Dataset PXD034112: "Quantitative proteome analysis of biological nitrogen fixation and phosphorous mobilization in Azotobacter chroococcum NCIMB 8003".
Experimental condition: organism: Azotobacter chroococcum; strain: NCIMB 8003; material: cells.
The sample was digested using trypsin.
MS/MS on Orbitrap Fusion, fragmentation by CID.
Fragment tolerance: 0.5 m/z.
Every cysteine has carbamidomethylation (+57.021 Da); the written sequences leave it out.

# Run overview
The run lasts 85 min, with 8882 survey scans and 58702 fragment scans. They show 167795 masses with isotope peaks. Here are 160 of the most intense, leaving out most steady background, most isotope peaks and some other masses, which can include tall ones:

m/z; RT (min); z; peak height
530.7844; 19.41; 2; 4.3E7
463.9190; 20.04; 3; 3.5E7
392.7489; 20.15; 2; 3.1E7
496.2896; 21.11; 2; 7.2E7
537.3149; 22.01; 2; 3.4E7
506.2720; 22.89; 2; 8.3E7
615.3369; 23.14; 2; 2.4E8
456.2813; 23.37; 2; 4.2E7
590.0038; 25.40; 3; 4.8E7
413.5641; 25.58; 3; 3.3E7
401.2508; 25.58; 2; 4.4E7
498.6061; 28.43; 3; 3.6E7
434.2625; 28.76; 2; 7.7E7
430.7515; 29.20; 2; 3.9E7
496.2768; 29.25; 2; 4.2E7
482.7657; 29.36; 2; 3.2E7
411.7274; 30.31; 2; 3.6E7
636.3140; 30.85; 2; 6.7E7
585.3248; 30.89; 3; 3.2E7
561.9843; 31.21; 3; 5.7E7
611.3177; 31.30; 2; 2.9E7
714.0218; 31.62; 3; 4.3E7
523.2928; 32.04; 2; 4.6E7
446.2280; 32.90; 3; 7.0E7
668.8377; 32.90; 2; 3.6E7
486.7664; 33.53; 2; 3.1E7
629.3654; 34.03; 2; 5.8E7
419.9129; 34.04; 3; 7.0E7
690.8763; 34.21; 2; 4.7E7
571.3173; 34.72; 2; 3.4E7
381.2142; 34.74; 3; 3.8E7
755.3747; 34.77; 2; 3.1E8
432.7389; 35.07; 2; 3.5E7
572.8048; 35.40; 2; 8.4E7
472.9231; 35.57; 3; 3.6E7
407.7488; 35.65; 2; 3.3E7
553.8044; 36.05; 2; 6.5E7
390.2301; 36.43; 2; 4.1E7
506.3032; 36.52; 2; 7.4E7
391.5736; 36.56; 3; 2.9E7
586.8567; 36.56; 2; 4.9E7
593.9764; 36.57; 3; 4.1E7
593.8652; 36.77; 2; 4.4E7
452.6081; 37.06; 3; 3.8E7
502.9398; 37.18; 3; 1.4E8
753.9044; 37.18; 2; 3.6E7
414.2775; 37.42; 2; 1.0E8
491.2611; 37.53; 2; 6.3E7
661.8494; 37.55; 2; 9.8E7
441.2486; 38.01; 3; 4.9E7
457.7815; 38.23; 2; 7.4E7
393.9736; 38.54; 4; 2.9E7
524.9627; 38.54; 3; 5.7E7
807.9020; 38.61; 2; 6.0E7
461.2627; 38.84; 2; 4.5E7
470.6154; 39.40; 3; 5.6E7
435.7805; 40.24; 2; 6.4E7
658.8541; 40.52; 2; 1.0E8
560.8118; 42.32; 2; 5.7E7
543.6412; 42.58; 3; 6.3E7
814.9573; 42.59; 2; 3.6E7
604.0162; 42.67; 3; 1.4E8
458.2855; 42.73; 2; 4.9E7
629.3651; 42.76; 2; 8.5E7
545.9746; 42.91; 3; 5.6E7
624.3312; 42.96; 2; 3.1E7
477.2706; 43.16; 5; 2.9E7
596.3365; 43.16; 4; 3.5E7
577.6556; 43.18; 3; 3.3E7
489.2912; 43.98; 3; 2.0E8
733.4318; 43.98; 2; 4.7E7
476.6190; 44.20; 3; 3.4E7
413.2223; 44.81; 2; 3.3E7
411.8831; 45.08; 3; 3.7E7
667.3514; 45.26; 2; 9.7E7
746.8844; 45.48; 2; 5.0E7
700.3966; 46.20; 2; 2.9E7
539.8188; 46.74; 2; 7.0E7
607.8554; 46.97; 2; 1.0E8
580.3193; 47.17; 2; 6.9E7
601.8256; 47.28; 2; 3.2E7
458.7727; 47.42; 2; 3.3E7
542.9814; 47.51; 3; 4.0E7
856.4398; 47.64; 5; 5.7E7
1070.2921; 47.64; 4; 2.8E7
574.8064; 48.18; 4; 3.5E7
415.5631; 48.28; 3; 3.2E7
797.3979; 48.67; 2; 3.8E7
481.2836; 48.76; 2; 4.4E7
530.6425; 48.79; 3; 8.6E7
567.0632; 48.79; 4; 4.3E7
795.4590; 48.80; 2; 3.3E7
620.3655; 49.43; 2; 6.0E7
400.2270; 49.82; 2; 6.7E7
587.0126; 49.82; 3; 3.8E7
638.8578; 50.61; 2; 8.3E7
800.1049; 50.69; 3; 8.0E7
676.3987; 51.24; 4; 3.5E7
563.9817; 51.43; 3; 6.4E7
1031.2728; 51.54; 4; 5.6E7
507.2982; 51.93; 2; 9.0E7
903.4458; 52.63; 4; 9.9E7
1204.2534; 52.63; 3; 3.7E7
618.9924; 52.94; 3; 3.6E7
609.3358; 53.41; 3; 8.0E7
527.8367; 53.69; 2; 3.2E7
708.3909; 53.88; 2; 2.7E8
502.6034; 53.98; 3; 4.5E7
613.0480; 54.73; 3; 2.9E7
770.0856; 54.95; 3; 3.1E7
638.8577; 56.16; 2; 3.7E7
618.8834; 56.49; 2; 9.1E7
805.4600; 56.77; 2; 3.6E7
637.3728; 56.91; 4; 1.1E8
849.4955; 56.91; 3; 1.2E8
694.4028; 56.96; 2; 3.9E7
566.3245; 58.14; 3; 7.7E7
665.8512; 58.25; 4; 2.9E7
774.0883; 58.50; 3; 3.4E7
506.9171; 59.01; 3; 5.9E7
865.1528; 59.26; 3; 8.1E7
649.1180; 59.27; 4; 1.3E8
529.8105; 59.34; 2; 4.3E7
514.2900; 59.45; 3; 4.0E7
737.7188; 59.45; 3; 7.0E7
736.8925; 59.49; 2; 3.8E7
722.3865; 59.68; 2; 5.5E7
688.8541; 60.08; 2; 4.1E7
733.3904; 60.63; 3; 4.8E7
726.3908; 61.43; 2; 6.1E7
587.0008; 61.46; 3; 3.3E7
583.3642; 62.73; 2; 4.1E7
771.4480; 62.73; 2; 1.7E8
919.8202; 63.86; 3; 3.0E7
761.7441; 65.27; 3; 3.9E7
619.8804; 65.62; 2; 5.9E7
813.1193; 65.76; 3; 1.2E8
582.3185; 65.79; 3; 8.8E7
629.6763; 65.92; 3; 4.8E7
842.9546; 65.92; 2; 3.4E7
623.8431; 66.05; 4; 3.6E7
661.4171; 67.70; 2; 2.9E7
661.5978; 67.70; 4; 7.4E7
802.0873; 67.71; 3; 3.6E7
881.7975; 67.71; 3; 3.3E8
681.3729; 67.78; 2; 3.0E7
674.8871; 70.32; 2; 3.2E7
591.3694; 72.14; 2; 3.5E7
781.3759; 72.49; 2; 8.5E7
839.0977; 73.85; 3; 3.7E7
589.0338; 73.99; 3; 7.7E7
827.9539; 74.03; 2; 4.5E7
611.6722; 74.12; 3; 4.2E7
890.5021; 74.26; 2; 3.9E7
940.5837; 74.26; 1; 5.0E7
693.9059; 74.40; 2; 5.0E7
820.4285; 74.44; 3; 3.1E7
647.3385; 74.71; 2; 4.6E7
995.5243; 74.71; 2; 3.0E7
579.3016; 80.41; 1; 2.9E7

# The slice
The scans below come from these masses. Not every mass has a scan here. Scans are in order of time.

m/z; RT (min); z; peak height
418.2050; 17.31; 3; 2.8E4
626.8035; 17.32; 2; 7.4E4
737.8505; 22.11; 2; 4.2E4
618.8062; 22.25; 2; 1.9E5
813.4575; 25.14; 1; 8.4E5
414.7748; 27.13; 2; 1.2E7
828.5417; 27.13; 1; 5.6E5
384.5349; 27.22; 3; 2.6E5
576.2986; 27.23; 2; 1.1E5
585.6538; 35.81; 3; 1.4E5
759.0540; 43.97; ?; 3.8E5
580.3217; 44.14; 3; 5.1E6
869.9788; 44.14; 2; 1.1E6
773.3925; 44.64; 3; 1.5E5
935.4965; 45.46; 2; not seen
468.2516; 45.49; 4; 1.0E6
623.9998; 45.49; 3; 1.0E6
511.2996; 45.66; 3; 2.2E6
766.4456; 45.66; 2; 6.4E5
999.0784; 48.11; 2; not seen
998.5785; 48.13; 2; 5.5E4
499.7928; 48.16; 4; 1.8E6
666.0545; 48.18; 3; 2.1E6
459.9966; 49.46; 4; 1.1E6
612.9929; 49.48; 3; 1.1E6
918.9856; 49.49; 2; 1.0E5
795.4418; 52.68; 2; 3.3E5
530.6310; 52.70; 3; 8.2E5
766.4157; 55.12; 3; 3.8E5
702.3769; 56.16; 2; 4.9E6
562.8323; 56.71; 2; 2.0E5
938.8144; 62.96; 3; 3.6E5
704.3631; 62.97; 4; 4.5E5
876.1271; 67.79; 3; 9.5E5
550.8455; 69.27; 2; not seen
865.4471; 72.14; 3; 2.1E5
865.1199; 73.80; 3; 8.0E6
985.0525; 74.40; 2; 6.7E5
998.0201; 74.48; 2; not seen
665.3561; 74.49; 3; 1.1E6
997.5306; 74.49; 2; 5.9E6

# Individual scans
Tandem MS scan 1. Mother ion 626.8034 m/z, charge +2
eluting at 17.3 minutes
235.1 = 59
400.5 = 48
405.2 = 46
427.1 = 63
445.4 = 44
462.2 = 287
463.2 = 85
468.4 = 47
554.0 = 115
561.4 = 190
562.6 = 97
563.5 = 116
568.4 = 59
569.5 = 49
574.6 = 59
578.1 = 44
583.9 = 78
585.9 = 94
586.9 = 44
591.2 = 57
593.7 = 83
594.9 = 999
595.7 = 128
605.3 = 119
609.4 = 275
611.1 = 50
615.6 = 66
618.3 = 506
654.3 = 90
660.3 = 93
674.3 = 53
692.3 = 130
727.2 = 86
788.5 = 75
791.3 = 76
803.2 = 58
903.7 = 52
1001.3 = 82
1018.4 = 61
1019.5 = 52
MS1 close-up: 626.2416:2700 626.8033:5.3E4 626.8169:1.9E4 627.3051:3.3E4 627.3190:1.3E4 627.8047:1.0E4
Best hit: SM[+15.9949]DDKVVGSNGK, near certain
Fragment ions: b2 = 235.1 | y4 = 405.2 | y5-NH3 = 445.4 | y5 = 462.2 | y5+i = 463.2 | b11^2 = 554.0 | y6 = 561.4 | prec-H2O^2 = 618.3 | y7 = 660.3 | b6-H2O = 674.3 | b6 = 692.3 | y8 = 788.5 | b7 = 791.3 | y9 = 903.7 | y10 = 1018.4

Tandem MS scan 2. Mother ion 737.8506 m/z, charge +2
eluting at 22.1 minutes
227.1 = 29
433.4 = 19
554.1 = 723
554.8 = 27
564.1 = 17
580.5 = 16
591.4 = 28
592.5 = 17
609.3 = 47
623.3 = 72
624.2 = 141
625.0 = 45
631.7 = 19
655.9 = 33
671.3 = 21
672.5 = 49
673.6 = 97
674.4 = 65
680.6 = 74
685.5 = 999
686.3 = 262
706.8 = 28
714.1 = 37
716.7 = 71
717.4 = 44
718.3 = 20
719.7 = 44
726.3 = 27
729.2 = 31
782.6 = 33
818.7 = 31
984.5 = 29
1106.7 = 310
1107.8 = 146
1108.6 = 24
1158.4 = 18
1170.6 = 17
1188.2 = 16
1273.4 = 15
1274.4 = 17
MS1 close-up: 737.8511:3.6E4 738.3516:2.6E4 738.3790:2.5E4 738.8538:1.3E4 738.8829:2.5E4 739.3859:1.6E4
Best hit: unknown

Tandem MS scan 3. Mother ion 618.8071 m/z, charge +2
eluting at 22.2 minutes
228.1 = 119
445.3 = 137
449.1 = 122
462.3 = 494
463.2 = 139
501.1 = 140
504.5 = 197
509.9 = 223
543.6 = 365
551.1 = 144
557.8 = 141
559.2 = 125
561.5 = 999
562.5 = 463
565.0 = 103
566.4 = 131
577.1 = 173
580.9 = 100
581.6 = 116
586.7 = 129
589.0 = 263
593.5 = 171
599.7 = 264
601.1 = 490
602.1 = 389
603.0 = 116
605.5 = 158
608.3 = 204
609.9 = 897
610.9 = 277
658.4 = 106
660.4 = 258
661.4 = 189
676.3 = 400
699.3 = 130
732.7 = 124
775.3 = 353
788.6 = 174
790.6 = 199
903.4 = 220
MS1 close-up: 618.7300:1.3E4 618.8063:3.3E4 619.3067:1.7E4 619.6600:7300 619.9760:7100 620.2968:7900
Against scan 1, the neutral mass is about 15.99 Da lighter. Recurring here: that scan's y5, y6, y7, y8 and y9. Moved by the same mass: that scan's b6 to 676.3, b7 to 775.3.
Best hit: SMDDKVVGSNGK, near certain
Fragment ions: b4 = 449.1 | y5 = 462.3 | y5+i = 463.2 | y10^2 = 509.9 | b5-H2O = 559.2 | y6 = 561.5 | y6+i = 562.5 | b5 = 577.1 | prec-H2O^2 = 609.9 | b6-H2O = 658.4 | y7 = 660.4 | b6 = 676.3 | b7 = 775.3 | y8 = 788.6 | y9 = 903.4

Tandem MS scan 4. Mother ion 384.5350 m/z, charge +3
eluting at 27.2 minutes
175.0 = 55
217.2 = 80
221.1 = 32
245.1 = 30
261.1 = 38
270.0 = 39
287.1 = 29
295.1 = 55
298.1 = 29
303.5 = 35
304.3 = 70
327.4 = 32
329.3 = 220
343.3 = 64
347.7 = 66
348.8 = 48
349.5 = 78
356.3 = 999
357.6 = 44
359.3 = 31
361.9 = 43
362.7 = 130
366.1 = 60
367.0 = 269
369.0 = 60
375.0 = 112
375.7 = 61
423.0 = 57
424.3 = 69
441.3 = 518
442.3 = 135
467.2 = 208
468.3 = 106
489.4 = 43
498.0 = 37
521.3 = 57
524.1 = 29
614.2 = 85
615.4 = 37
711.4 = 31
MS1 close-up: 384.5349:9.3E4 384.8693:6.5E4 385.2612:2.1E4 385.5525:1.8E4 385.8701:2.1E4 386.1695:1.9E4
Best hit: FRHPFYER, near certain
Fragment ions: y1 = 175.0 | b5^2 = 343.3 | y5^2 = 356.3 | b3 = 441.3 | b3+i = 442.3 | y3 = 467.2 | b7^2 = 489.4 | y4 = 614.2 | y4+i = 615.4 | y5 = 711.4

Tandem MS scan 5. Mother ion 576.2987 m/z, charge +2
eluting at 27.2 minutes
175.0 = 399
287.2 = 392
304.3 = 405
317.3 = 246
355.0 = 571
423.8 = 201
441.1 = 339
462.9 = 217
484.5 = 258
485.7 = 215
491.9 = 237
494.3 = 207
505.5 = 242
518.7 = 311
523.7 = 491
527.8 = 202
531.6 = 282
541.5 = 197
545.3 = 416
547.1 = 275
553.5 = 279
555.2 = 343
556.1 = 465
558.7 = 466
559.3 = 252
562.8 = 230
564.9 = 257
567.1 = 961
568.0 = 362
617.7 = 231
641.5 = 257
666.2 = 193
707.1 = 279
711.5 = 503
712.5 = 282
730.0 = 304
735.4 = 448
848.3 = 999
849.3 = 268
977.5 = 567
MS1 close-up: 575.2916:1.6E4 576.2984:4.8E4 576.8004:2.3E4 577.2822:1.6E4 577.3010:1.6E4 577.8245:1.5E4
Same neutral mass as scan 4, in a different charge state and at about the same time. Shared peaks include that scan's b3, y1 and y5.
Best hit: FRHPFYER, very likely
Fragment ions: y1 = 175.0 | b2-NH3 or y2-NH3 = 287.2 | b2 or y2 = 304.3 | b3 = 441.1 | prec-H2O^2 = 567.1 | y5 = 711.5 | y5+i = 712.5 | y6 = 848.3 | y6+i = 849.3 | b7 = 977.5

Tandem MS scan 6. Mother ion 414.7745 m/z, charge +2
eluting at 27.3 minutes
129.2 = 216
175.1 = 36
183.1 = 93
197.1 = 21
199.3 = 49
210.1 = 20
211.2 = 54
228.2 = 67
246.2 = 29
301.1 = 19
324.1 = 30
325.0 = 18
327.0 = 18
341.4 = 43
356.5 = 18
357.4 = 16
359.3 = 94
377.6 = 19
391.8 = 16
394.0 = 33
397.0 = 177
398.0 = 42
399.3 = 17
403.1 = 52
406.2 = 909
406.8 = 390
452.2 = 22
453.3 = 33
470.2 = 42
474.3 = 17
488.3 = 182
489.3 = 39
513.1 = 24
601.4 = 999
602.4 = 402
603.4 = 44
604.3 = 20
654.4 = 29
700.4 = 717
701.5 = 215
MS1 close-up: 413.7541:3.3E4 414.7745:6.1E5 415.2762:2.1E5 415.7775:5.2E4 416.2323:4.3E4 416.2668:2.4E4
Best hit: KVLELAR, near certain
Fragment ions: y1 = 175.1 | b2-NH3 = 211.2 | y2 = 246.2 | b3-NH3 = 324.1 | b3 = 341.4 | y3 = 359.3 | prec-H2O^2 = 406.2 | b4-NH3 = 453.3 | y4 = 488.3 | y4+i = 489.3 | y5 = 601.4 | y5+i = 602.4 | b6 = 654.4 | y6 = 700.4 | y6+i = 701.5

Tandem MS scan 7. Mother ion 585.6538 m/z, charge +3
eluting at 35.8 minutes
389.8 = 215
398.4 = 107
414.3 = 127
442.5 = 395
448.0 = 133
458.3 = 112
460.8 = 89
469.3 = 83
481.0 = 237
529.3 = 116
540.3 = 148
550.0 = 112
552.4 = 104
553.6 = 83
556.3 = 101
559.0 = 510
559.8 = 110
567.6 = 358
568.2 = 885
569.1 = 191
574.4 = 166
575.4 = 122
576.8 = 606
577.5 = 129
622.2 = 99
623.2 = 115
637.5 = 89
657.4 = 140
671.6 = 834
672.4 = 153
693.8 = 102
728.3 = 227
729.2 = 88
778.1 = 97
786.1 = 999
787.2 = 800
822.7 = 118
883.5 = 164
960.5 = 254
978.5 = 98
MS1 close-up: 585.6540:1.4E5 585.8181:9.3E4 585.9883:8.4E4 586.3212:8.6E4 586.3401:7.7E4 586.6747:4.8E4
Best hit: ALDNPQRPM[+15.9949]AAIVAGSK, near certain
Fragment ions: b7^2 = 398.4 | b4 = 414.3 | y10^2 = 481.0 | y11^2 = 559.0 | y6 = 574.4 | y12^2 = 623.2 | y13^2 = 671.6 | y14^2 = 728.3 | y15^2 = 786.1 | y10 = 960.5

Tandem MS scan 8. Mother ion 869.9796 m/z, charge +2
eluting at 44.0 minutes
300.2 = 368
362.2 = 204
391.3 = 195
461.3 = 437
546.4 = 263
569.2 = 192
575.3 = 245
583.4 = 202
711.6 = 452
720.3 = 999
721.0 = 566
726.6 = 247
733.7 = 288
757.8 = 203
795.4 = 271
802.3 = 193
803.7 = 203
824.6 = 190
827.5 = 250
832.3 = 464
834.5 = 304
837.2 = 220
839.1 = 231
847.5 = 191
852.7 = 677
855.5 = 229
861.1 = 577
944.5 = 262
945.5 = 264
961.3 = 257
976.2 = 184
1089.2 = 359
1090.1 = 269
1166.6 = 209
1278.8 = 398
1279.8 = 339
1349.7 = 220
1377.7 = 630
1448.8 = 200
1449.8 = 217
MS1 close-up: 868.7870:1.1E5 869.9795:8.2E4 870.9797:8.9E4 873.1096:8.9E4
Best hit: ALDNPQRPMAAIVAGSK, near certain
Fragment ions: b3 = 300.2 | y4 = 362.2 | y5 = 461.3 | b11^2 = 583.4 | y14-H2O^2 = 711.6 | y14^2 = 720.3 | b7 = 795.4 | y16^2 = 834.5 | y9 = 847.5 | prec-H2O^2 = 861.1 | y10 = 944.5 | b12 = 1278.8 | b12+i = 1279.8 | a13 = 1349.7 | b13 = 1377.7 | b14 = 1448.8 | b14+i = 1449.8

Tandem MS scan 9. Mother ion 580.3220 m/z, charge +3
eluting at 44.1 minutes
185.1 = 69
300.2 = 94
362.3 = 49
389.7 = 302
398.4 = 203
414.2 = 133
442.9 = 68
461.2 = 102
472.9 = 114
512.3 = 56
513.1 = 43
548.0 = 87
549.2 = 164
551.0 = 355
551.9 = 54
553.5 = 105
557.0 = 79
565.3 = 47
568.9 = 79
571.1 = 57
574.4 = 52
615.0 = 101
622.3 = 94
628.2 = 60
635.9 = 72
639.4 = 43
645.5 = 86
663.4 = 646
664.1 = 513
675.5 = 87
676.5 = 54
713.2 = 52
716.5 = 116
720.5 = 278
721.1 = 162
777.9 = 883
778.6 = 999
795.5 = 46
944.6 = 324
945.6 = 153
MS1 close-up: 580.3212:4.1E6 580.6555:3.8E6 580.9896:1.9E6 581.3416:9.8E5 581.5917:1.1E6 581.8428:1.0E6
Same neutral mass as scan 8, in a different charge state and at about the same time. Recurring here: that scan's b3, b7, y4, y5, y10 and y14^2.
Best hit: ALDNPQRPMAAIVAGSK, near certain
Fragment ions: b2 = 185.1 | b3 = 300.2 | y4 = 362.3 | b7^2 = 398.4 | b4 = 414.2 | y13^3 = 442.9 | y5 = 461.2 | y10^2 = 472.9 | b9^2 = 512.3 | b10^2 = 548.0 | y11^2 = 551.0 | y12^2 = 615.0 | b6-NH3 = 622.3 | b6 = 639.4 | y7 = 645.5 | y13^2 = 663.4 | y8 = 716.5 | y14^2 = 720.5 | y15^2 = 777.9 | b7 = 795.5 | y10 = 944.6 | y10+i = 945.6

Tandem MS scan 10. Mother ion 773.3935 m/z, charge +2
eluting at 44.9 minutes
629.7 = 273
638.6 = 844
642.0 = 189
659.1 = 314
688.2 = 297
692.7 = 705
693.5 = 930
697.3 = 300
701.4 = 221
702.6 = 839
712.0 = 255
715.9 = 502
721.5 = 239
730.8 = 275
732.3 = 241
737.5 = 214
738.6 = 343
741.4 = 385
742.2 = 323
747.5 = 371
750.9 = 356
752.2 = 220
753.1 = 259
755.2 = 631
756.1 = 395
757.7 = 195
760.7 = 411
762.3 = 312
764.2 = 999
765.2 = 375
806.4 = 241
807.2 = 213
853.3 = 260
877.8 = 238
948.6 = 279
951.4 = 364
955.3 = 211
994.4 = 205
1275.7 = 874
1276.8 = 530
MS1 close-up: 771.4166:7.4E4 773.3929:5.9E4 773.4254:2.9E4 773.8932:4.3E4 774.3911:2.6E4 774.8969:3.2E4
Best hit: AAQPDDAALGTLQM[+15.9949]K, very likely
Fragment ions: y12^2 = 638.6 | y6 = 693.5 | y13^2 = 702.6 | prec-H2O^2 = 764.2 | y7 = 806.4 | b9 = 853.3 | y9 = 948.6 | b11-NH3 = 994.4 | y12 = 1275.7 | y12+i = 1276.8

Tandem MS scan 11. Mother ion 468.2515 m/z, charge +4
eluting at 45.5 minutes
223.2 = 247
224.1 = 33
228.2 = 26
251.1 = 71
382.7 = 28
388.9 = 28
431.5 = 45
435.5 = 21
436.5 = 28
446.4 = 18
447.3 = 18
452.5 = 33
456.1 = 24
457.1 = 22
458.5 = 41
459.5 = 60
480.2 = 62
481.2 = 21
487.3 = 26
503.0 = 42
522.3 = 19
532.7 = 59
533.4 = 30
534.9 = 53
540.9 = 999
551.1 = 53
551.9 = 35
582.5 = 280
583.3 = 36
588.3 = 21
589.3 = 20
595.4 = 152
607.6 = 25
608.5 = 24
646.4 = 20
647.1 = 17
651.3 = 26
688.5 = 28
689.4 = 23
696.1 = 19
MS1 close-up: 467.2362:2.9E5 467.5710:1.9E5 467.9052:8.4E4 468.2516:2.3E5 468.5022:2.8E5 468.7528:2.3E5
Best hit: SYNDVKVGDKIEVFEK, near certain
Fragment ions: a2 = 223.2 | b2 = 251.1 | b4 = 480.2 | b4+i = 481.2 | y14^3 = 540.9 | y10^2 = 582.5 | y15^3 = 595.4 | y11^2 = 646.4 | y5 = 651.3

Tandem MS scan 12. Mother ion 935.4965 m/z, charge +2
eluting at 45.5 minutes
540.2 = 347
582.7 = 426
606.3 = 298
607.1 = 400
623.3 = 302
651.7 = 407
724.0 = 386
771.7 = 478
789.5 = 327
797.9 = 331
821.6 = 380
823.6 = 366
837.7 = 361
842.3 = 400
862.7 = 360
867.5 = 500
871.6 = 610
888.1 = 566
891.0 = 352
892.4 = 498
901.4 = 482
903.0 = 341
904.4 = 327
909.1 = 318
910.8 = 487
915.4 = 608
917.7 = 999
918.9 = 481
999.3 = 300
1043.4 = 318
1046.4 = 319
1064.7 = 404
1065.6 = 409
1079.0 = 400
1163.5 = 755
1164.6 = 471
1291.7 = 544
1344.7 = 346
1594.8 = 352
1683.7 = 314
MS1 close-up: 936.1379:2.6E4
Best hit: SYNDVKVGDKIEVFEK, near certain
Fragment ions: y10^2 = 582.7 | y7 = 892.4 | y9 = 1064.7 | y10 = 1163.5 | y10+i = 1164.6 | y11 = 1291.7 | b14 = 1594.8

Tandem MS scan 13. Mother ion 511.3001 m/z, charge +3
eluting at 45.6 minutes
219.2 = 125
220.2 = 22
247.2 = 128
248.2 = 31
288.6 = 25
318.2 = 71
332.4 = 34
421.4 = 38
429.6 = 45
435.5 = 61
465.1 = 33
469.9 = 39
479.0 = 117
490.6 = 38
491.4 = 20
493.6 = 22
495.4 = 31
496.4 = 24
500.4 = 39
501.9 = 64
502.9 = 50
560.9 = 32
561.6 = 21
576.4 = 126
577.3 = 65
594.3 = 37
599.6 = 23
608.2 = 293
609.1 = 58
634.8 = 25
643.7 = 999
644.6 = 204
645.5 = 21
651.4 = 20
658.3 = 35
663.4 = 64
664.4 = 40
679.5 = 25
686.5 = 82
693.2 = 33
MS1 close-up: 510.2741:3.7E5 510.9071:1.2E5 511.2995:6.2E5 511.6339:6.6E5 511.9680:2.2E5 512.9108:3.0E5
Best hit: FVAPVKQVSPFNAK, near certain
Fragment ions: a2 = 219.2 | b2 = 247.2 | b3 = 318.2 | b9^2 = 479.0 | y5 = 576.4 | y11^2 = 608.2 | y12^2 = 643.7 | y6 = 663.4

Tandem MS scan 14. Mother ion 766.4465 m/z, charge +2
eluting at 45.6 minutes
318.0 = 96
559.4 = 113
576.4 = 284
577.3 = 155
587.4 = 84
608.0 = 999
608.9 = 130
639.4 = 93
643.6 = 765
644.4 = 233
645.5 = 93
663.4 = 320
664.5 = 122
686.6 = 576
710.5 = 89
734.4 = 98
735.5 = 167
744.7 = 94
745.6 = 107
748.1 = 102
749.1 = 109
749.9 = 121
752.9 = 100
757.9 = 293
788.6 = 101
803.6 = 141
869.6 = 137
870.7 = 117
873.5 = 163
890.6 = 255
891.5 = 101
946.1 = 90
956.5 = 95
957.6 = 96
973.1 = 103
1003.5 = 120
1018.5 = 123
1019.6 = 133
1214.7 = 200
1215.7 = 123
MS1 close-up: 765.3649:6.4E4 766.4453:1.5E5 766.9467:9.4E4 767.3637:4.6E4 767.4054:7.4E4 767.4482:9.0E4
Same neutral mass as scan 13, in a different charge state and at about the same time. Shared peaks include that scan's y5, y6, y11^2 and y12^2.
Best hit: FVAPVKQVSPFNAK, near certain
Fragment ions: y5-NH3 or y10^2 = 559.4 | y5 = 576.4 | y11^2 = 608.0 | y12^2 = 643.6 | y6 = 663.4 | y6+i = 664.5 | b8 = 869.6 | y8-NH3 = 873.5 | y8 = 890.6 | y8+i = 891.5 | b9 = 956.5 | y9 = 1018.5 | y11 = 1214.7 | y11+i = 1215.7

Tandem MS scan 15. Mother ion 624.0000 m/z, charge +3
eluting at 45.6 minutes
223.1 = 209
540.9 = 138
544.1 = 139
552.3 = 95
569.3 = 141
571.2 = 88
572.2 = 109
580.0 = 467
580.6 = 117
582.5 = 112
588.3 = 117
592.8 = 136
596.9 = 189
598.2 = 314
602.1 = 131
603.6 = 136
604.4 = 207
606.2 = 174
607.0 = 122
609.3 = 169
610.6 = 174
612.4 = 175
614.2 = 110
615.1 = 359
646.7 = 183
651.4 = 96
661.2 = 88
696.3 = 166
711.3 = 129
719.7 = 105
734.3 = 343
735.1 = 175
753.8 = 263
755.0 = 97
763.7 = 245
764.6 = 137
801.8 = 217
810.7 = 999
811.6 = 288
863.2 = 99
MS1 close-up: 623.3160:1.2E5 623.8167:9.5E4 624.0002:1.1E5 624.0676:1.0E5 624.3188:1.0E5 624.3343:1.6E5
The same neutral mass as scan 11, at another charge and at about the same time. Shared peaks include scan 11's y5, y10^2, y11^2 and y14^3.
Best hit: SYNDVKVGDKIEVFEK, near certain
Fragment ions: a2 = 223.1 | y14^3 = 540.9 | y10^2 = 582.5 | b11^2 = 610.6 | y11^2 = 646.7 | y5 = 651.4 | y12^2 = 696.3 | y13^2 = 753.8 | y14^2 = 810.7 | b8 = 863.2

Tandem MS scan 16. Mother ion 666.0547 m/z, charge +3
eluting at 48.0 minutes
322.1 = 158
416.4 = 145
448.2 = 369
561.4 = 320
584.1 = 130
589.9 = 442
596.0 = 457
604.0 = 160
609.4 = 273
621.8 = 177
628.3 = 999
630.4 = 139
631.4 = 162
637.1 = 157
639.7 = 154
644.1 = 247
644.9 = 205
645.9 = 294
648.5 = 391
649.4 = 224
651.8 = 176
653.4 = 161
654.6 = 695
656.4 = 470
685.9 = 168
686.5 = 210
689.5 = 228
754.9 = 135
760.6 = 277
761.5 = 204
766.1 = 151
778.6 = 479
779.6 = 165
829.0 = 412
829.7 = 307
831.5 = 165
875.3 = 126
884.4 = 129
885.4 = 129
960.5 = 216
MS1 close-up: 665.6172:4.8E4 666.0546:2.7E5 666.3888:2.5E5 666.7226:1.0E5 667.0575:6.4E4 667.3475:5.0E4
Best hit: NPQTGKPISIEAAKIPGFK, near certain
Fragment ions: b3-H2O = 322.1 | y8^2 = 416.4 | y4 = 448.2 | y5 = 561.4 | y17^3 = 596.0 | y18^3 = 628.3 | b13^2 = 654.6 | y13^2 = 685.9 | y6 = 689.5 | y7 = 760.6 | b15-H2O^2 = 766.1 | y15^2 = 778.6 | y16^2 = 829.0 | y8 = 831.5 | y9 = 960.5

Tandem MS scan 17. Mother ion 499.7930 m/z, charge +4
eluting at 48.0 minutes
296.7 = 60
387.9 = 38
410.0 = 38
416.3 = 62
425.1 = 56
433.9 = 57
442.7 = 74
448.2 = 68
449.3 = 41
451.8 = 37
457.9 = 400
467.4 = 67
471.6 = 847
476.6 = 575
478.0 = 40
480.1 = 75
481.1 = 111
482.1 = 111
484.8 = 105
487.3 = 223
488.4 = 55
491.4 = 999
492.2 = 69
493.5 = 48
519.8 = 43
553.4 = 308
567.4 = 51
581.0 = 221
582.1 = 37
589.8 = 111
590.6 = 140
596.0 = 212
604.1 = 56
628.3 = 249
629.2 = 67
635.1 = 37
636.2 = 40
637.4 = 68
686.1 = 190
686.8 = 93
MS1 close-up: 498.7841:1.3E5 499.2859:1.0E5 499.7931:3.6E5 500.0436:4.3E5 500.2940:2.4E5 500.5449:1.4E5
The same neutral mass as scan 16, at another charge and at about the same time. The peaks in common include scan 16's y4, y13^2 and y17^3.
Best hit: NPQTGKPISIEAAKIPGFK, near certain
Fragment ions: y4 = 448.2 | y13^3 = 457.9 | y9^2 or b5-NH3 = 481.1 | y16^3 = 553.4 | y11^2 = 581.0 | y17^3 = 596.0 | y18^3 or y12-H2O^2 = 628.3 | y12^2 = 637.4 | y13^2 = 686.1

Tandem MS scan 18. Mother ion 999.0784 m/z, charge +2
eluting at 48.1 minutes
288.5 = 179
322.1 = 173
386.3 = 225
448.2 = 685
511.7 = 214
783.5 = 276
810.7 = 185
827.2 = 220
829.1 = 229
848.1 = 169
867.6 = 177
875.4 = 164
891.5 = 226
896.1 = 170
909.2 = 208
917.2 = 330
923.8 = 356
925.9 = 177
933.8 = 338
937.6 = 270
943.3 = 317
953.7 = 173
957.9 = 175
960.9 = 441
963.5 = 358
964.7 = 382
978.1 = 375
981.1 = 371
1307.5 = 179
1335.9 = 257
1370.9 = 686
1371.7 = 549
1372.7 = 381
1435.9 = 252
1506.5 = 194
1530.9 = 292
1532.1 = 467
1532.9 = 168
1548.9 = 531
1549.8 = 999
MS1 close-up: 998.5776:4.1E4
Best hit: NPQTGKPISIEAAKIPGFK as its M+1 isotope, very likely
Fragment ions: b3-H2O = 322.1 | y4 = 448.2 | y16^2 = 829.1 | b9 = 923.8 | b18^2 = 925.9 | y9 = 960.9 | y13 = 1370.9 | y13+i = 1371.7 | b14 = 1435.9 | b15-H2O = 1530.9 | b15 = 1548.9

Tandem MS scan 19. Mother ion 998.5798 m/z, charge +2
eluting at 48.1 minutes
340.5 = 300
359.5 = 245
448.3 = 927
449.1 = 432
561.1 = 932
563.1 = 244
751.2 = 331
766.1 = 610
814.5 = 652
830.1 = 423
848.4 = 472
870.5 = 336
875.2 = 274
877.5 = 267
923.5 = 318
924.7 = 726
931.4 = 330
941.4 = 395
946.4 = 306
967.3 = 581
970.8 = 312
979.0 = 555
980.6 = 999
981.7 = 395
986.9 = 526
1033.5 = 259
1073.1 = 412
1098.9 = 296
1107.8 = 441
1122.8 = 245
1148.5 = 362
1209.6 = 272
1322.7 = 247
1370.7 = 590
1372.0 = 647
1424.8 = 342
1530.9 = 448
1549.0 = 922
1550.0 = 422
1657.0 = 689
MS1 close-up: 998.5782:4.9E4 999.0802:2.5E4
Best hit: NPQTGKPISIEAAKIPGFK, very likely
Fragment ions: y4 = 448.3 | y5 = 561.1 | b9 = 923.5 | y18^2 = 941.4 | y13 = 1370.7 | b15 = 1549.0 | b15+i = 1550.0 | y16 = 1657.0

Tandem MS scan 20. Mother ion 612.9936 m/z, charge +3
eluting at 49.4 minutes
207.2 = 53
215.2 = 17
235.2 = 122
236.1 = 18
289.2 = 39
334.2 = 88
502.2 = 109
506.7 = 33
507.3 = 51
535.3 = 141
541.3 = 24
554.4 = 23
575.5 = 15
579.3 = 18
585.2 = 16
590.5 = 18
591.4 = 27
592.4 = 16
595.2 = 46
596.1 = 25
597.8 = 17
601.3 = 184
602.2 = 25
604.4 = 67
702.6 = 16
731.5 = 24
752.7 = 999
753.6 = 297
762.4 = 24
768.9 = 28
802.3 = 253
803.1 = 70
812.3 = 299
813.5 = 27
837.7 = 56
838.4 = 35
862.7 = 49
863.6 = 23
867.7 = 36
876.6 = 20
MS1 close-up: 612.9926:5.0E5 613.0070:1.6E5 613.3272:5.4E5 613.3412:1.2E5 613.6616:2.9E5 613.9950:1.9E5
Best hit: YAVPEFLYTEHGVRR, very likely
Fragment ions: a2 = 207.2 | b2 = 235.2 | b3 = 334.2 | y12^3 = 502.2 | y13^3 = 535.3 | y12^2 = 752.7 | y13^2 = 802.3

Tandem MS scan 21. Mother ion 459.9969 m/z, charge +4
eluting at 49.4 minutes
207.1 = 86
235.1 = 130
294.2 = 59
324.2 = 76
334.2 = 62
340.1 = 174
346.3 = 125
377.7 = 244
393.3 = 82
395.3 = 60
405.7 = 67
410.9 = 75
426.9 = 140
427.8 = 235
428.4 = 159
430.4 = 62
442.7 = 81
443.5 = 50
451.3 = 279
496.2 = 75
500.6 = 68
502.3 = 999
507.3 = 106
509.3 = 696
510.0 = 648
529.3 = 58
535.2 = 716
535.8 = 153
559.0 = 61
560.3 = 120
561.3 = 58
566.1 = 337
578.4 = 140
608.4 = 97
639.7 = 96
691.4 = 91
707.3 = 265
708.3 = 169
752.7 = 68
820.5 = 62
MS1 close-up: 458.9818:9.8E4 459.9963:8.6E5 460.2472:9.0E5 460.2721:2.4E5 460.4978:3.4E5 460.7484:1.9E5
The same neutral mass as scan 20, in a different charge state and at about the same time. Recurring here: scan 20's b2, b3, y12^2, y12^3 and y13^3.
Best hit: YAVPEFLYTEHGVRR, near certain
Fragment ions: a2 = 207.1 | b2 = 235.1 | b3 = 334.2 | y8^3 = 340.1 | y9^3 or y6^2 = 377.7 | b7^2 = 410.9 | y10^3 = 426.9 | y7^2 = 427.8 | y3 = 430.4 | y12^3 = 502.3 | y8^2 = 509.3 | y13^3 = 535.2 | b5 = 560.3 | b5+i = 561.3 | y9^2 = 566.1 | y10^2 = 639.7 | b6 = 707.3 | y12^2 = 752.7 | b7 = 820.5

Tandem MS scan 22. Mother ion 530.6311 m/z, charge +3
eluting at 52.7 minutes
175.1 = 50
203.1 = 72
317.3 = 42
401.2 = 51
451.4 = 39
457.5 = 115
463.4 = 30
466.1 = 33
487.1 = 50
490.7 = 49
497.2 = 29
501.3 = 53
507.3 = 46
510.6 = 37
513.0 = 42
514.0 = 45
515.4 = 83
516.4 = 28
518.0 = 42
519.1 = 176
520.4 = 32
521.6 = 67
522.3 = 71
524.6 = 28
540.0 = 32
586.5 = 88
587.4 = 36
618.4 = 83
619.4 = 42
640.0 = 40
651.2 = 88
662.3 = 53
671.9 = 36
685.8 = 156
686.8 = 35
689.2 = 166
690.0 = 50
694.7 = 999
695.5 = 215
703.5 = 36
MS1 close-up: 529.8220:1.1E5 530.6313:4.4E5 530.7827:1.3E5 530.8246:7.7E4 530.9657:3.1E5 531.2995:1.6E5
Best hit: AMSELKLGAASVDLGK, very likely
Fragment ions: a2 = 175.1 | b2 = 203.1 | y3 = 317.3 | b9^2 = 451.4 | y12^2 = 586.5 | y6 = 618.4 | y6+i = 619.4 | y13^2 = 651.2 | y7 = 689.2 | y7+i = 690.0 | y14^2 = 694.7

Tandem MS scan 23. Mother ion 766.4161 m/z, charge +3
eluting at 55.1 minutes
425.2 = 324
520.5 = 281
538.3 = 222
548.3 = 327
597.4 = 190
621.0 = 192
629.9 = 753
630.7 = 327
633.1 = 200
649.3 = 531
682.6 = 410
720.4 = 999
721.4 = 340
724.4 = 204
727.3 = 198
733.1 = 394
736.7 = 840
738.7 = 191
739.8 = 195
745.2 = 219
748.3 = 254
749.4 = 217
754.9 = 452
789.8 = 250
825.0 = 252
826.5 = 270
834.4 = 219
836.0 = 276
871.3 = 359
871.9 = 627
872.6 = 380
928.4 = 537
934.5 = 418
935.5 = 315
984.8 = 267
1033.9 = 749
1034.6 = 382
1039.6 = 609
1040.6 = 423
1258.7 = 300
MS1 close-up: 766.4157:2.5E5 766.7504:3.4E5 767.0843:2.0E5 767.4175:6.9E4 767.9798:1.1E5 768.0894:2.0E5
Best hit: EAEIIAQAGRPGAVTIATNMAGR, near certain
Fragment ions: b10^2 = 520.5 | b5-H2O = 538.3 | y5 = 548.3 | b12^2 = 597.4 | y13-H2O^2 = 621.0 | y13^2 = 629.9 | b13^2 = 633.1 | y6 = 649.3 | b14^2 = 682.6 | y7 = 720.4 | y7+i = 721.4 | b15-H2O^2 or b15-NH3^2 = 724.4 | y15-H2O^2 or a7 = 727.3 | b15^2 = 733.1 | y15^2 = 736.7 | b16^2 = 789.8 | b17^2 = 825.0 | b8 = 826.5 | y17^2 = 836.0 | y18^2 = 871.9 | y19^2 = 928.4 | y9 = 934.5 | y9+i = 935.5 | y20^2 = 984.8 | b21^2 = 1033.9 | b10 = 1039.6 | b10+i = 1040.6 | y13 = 1258.7

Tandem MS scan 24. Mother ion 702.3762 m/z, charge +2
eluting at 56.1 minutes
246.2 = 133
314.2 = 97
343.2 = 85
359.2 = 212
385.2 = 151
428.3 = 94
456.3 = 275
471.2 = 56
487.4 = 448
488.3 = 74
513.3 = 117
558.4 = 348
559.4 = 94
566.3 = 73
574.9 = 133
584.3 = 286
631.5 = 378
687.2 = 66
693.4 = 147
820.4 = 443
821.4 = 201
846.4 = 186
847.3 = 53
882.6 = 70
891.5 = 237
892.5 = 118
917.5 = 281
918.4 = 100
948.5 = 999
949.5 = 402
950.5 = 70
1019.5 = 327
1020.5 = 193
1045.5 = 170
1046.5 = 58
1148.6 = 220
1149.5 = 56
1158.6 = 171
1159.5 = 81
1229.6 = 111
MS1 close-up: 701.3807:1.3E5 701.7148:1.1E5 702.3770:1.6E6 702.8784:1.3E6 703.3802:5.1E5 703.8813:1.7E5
Best hit: unidentified

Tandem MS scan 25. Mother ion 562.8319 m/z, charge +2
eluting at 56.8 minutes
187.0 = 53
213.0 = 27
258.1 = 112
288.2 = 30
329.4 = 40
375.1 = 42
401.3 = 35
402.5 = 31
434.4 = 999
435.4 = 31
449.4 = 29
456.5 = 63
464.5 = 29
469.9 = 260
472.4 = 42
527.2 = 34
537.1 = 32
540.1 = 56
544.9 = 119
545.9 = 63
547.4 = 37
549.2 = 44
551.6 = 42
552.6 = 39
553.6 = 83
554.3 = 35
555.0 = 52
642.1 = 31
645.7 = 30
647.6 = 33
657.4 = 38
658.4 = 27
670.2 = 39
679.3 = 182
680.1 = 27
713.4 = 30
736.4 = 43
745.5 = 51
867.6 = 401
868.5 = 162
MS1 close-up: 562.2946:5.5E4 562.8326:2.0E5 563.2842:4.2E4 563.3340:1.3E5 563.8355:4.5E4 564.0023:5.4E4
Best hit: DAAPINAALLR, near certain
Fragment ions: b2 = 187.0 | b3 = 258.1 | y2 = 288.2 | y3 = 401.3 | y8^2 = 434.4 | y9^2 = 469.9 | y4 = 472.4 | prec-H2O^2 = 553.6 | y6 = 657.4 | y8 = 867.6 | y8+i = 868.5

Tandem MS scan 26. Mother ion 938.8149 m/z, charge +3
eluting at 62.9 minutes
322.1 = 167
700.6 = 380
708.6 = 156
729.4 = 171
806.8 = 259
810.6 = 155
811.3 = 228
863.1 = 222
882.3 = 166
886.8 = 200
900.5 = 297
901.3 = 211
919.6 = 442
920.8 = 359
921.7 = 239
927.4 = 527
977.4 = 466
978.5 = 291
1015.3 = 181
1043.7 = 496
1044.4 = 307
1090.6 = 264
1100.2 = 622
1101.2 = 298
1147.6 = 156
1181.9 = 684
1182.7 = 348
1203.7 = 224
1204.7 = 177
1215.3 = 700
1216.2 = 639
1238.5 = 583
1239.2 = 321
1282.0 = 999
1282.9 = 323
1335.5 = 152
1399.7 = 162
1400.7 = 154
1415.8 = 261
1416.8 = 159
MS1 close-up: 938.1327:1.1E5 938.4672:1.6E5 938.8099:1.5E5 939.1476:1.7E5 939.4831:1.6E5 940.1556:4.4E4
Best hit: DHSLYLGNDRVEPDLLGSTLDQQTK, near certain
Fragment ions: b3-H2O = 322.1 | b12^2 = 700.6 | y13^2 = 708.6 | b6 = 729.4 | b14^2 = 806.8 | b15^2 = 863.1 | b8 or y16^2 = 900.5 | b16^2 = 919.6 | y9 = 977.4 | y9+i = 978.5 | y18^2 = 1015.3 | y19^2 = 1043.7 | y10 = 1090.6 | y20^2 = 1100.2 | y21^2 = 1181.9 | y11 = 1203.7 | y11+i = 1204.7 | y22^2 = 1238.5 | y23^2 = 1282.0 | b12 = 1399.7 | b12+i = 1400.7 | y13 = 1415.8 | y13+i = 1416.8

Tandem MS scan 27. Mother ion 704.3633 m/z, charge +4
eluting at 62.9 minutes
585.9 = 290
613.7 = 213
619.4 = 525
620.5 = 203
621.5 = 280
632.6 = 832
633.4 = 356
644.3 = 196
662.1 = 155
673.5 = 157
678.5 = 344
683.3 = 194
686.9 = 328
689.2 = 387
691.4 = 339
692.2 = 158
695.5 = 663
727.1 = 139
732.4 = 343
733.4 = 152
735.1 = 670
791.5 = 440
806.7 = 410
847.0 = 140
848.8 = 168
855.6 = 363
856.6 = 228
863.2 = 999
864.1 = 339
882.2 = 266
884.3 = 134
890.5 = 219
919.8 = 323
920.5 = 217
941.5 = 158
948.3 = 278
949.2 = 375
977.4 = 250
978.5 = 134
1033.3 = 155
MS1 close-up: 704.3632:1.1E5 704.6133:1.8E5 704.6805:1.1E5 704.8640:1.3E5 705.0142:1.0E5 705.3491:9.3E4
Same neutral mass as scan 26, in a different charge state and at about the same time. Shared peaks include that scan's b14^2, b15^2, b16^2 and y9.
Best hit: DHSLYLGNDRVEPDLLGSTLDQQTK, very likely
Fragment ions: b16^3 = 613.7 | y5 = 619.4 | y5+i = 620.5 | b17^3 = 632.6 | y6 = 732.4 | y6+i = 733.4 | b14^2 = 806.7 | b15^2 = 863.2 | b24^3 = 890.5 | b16^2 = 919.8 | b17^2 = 948.3 | y9 = 977.4 | y9+i = 978.5

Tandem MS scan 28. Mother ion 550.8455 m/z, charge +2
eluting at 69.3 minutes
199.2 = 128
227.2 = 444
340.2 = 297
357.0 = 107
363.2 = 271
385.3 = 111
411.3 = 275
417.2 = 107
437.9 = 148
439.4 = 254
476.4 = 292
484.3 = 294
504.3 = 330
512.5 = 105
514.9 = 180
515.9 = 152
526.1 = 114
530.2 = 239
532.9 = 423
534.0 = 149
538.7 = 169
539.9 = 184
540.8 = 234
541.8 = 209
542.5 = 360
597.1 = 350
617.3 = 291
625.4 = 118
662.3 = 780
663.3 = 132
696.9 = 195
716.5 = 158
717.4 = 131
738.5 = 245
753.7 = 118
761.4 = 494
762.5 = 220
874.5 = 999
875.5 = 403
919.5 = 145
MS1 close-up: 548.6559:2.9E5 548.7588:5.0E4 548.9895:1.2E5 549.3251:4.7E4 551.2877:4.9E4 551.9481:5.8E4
Best hit: LLLVDALTSR, near certain
Fragment ions: a2 = 199.2 | b2 = 227.2 | b3 = 340.2 | y3 = 363.2 | a4 = 411.3 | y8^2 = 437.9 | b4 = 439.4 | y4 = 476.4 | b6 = 625.4 | y6 = 662.3 | y6+i = 663.3 | b7 = 738.5 | y7 = 761.4 | y7+i = 762.5 | y8 = 874.5 | y8+i = 875.5

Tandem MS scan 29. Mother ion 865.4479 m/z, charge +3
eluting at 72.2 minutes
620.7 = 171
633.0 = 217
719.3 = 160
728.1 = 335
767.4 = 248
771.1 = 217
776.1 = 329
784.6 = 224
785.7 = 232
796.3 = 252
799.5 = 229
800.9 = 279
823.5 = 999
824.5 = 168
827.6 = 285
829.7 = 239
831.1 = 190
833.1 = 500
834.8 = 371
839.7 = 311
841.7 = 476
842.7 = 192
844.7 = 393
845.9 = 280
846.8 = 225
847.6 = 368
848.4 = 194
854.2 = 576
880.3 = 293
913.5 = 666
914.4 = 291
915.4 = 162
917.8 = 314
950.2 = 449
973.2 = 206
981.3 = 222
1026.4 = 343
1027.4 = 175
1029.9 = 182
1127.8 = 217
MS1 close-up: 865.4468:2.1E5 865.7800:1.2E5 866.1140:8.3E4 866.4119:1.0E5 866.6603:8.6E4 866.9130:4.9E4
Best hit: KLTPENWSAVINTNLN[+0.9840]GMFNTTK, long shot / KLTPENWSAVINTNLNGMFN[+0.9840]TTK, long shot
Fragment ions (top candidate): b13^2 = 728.1 | y14^2 = 784.6 | b15^2 = 841.7 | y8 = 913.5 | y8+i = 914.4 | y9 = 1026.4

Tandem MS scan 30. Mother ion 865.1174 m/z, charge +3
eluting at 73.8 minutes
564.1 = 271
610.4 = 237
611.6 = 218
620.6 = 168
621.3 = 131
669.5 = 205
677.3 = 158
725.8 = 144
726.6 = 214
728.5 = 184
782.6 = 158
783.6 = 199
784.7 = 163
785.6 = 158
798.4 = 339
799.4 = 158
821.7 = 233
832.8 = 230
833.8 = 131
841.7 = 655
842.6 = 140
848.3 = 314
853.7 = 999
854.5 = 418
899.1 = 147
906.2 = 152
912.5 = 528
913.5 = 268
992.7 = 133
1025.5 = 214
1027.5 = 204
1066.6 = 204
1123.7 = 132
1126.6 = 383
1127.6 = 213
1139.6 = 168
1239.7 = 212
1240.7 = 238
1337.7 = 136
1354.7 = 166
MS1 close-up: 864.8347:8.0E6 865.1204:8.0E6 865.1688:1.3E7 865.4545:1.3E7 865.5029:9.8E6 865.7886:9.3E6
Best hit: KLTPENWSAVINTNLNGMFNTTK, very likely
Fragment ions: b10^2 = 564.1 | y5 = 610.4 | b11^2 = 620.6 | y11^2 = 621.3 | b12^2 = 677.3 | y7 = 798.4 | y7+i = 799.4 | b15^2 = 841.7 | y8 = 912.5 | y8+i = 913.5 | b18^2 = 992.7 | y9 = 1025.5 | b9 = 1027.5 | b10 = 1126.6 | b10+i = 1127.6 | y10 = 1139.6 | b11 = 1239.7 | y11 = 1240.7 | y12-NH3 = 1337.7 | y12 = 1354.7

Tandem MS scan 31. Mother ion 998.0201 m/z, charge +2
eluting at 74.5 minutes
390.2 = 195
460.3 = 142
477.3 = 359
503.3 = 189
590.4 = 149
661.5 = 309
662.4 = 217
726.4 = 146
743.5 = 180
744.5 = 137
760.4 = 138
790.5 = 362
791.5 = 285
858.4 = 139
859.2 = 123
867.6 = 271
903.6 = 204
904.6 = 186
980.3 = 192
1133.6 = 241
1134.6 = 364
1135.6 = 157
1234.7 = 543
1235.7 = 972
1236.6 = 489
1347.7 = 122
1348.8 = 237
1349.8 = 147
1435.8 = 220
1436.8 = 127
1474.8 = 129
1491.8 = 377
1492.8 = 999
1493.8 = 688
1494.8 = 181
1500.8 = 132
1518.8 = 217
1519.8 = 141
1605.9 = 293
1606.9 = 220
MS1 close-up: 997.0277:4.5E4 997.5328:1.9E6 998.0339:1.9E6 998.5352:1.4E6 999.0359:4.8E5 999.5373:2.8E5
Best hit: no confident match

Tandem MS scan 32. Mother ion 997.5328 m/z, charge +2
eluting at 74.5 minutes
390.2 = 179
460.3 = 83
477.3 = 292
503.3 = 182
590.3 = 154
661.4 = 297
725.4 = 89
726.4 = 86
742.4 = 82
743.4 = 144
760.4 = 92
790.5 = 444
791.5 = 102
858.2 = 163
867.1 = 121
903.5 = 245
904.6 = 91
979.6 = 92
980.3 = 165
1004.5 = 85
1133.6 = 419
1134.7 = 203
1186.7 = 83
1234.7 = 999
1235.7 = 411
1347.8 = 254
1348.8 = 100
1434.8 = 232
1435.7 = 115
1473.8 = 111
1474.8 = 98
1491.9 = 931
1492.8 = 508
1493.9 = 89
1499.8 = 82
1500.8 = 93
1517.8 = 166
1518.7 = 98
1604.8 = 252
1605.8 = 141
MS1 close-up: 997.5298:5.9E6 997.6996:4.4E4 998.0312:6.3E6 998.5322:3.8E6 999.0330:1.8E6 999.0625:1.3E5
Best hit: FNQIGSLTETLEAIQMAK, near certain
Fragment ions: b3 = 390.2 | y4-NH3 = 460.3 | y4 = 477.3 | b4 = 503.3 | y5 = 590.3 | y6 = 661.4 | b7-H2O = 742.4 | b7-NH3 = 743.4 | b7 = 760.4 | y7 = 790.5 | y7+i = 791.5 | y16-H2O^2 = 858.2 | y16^2 = 867.1 | y8 = 903.5 | y8+i = 904.6 | y9 = 1004.5 | y10 = 1133.6 | y10+i = 1134.7 | b11-H2O = 1186.7 | y11 = 1234.7 | y11+i = 1235.7 | y12 = 1347.8 | y12+i = 1348.8 | y13 = 1434.8 | y13+i = 1435.7 | y14-H2O = 1473.8 | y14 = 1491.9 | y14+i = 1492.8 | b14-H2O = 1499.8 | b14-NH3 = 1500.8 | b14 = 1517.8 | b14+i = 1518.7 | y15 = 1604.8 | y15+i = 1605.8

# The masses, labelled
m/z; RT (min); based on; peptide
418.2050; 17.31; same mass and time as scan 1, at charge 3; SM[+15.9949]DDKVVGSNGK
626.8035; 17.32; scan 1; SM[+15.9949]DDKVVGSNGK
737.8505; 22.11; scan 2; unknown
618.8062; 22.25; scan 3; SMDDKVVGSNGK
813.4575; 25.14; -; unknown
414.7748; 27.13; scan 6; KVLELAR
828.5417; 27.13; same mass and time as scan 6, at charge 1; KVLELAR
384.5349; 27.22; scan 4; FRHPFYER
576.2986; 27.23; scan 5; FRHPFYER
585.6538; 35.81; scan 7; ALDNPQRPM[+15.9949]AAIVAGSK
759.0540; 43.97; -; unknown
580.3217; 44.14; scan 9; ALDNPQRPMAAIVAGSK
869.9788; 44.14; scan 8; ALDNPQRPMAAIVAGSK
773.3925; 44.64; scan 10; AAQPDDAALGTLQM[+15.9949]K
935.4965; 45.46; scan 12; SYNDVKVGDKIEVFEK
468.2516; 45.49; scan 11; SYNDVKVGDKIEVFEK
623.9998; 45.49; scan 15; SYNDVKVGDKIEVFEK
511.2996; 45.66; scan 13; FVAPVKQVSPFNAK
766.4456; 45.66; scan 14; FVAPVKQVSPFNAK
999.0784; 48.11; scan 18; NPQTGKPISIEAAKIPGFK as its M+1 isotope
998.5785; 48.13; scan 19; NPQTGKPISIEAAKIPGFK
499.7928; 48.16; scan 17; NPQTGKPISIEAAKIPGFK
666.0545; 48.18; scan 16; NPQTGKPISIEAAKIPGFK
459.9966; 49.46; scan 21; YAVPEFLYTEHGVRR
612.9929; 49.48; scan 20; YAVPEFLYTEHGVRR
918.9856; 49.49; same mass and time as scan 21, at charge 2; YAVPEFLYTEHGVRR
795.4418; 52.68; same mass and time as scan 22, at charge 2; AMSELKLGAASVDLGK
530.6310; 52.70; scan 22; AMSELKLGAASVDLGK
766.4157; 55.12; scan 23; EAEIIAQAGRPGAVTIATNMAGR
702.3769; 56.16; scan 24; unknown
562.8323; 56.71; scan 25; DAAPINAALLR
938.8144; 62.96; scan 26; DHSLYLGNDRVEPDLLGSTLDQQTK
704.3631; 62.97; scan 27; DHSLYLGNDRVEPDLLGSTLDQQTK
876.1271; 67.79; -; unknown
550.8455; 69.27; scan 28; LLLVDALTSR
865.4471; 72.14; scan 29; KLTPENWSAVINTNLN[+0.9840]GMFNTTK (only a guess)
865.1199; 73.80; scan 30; KLTPENWSAVINTNLNGMFNTTK
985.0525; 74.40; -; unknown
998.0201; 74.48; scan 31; unknown
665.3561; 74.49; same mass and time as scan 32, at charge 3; FNQIGSLTETLEAIQMAK
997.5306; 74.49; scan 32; FNQIGSLTETLEAIQMAK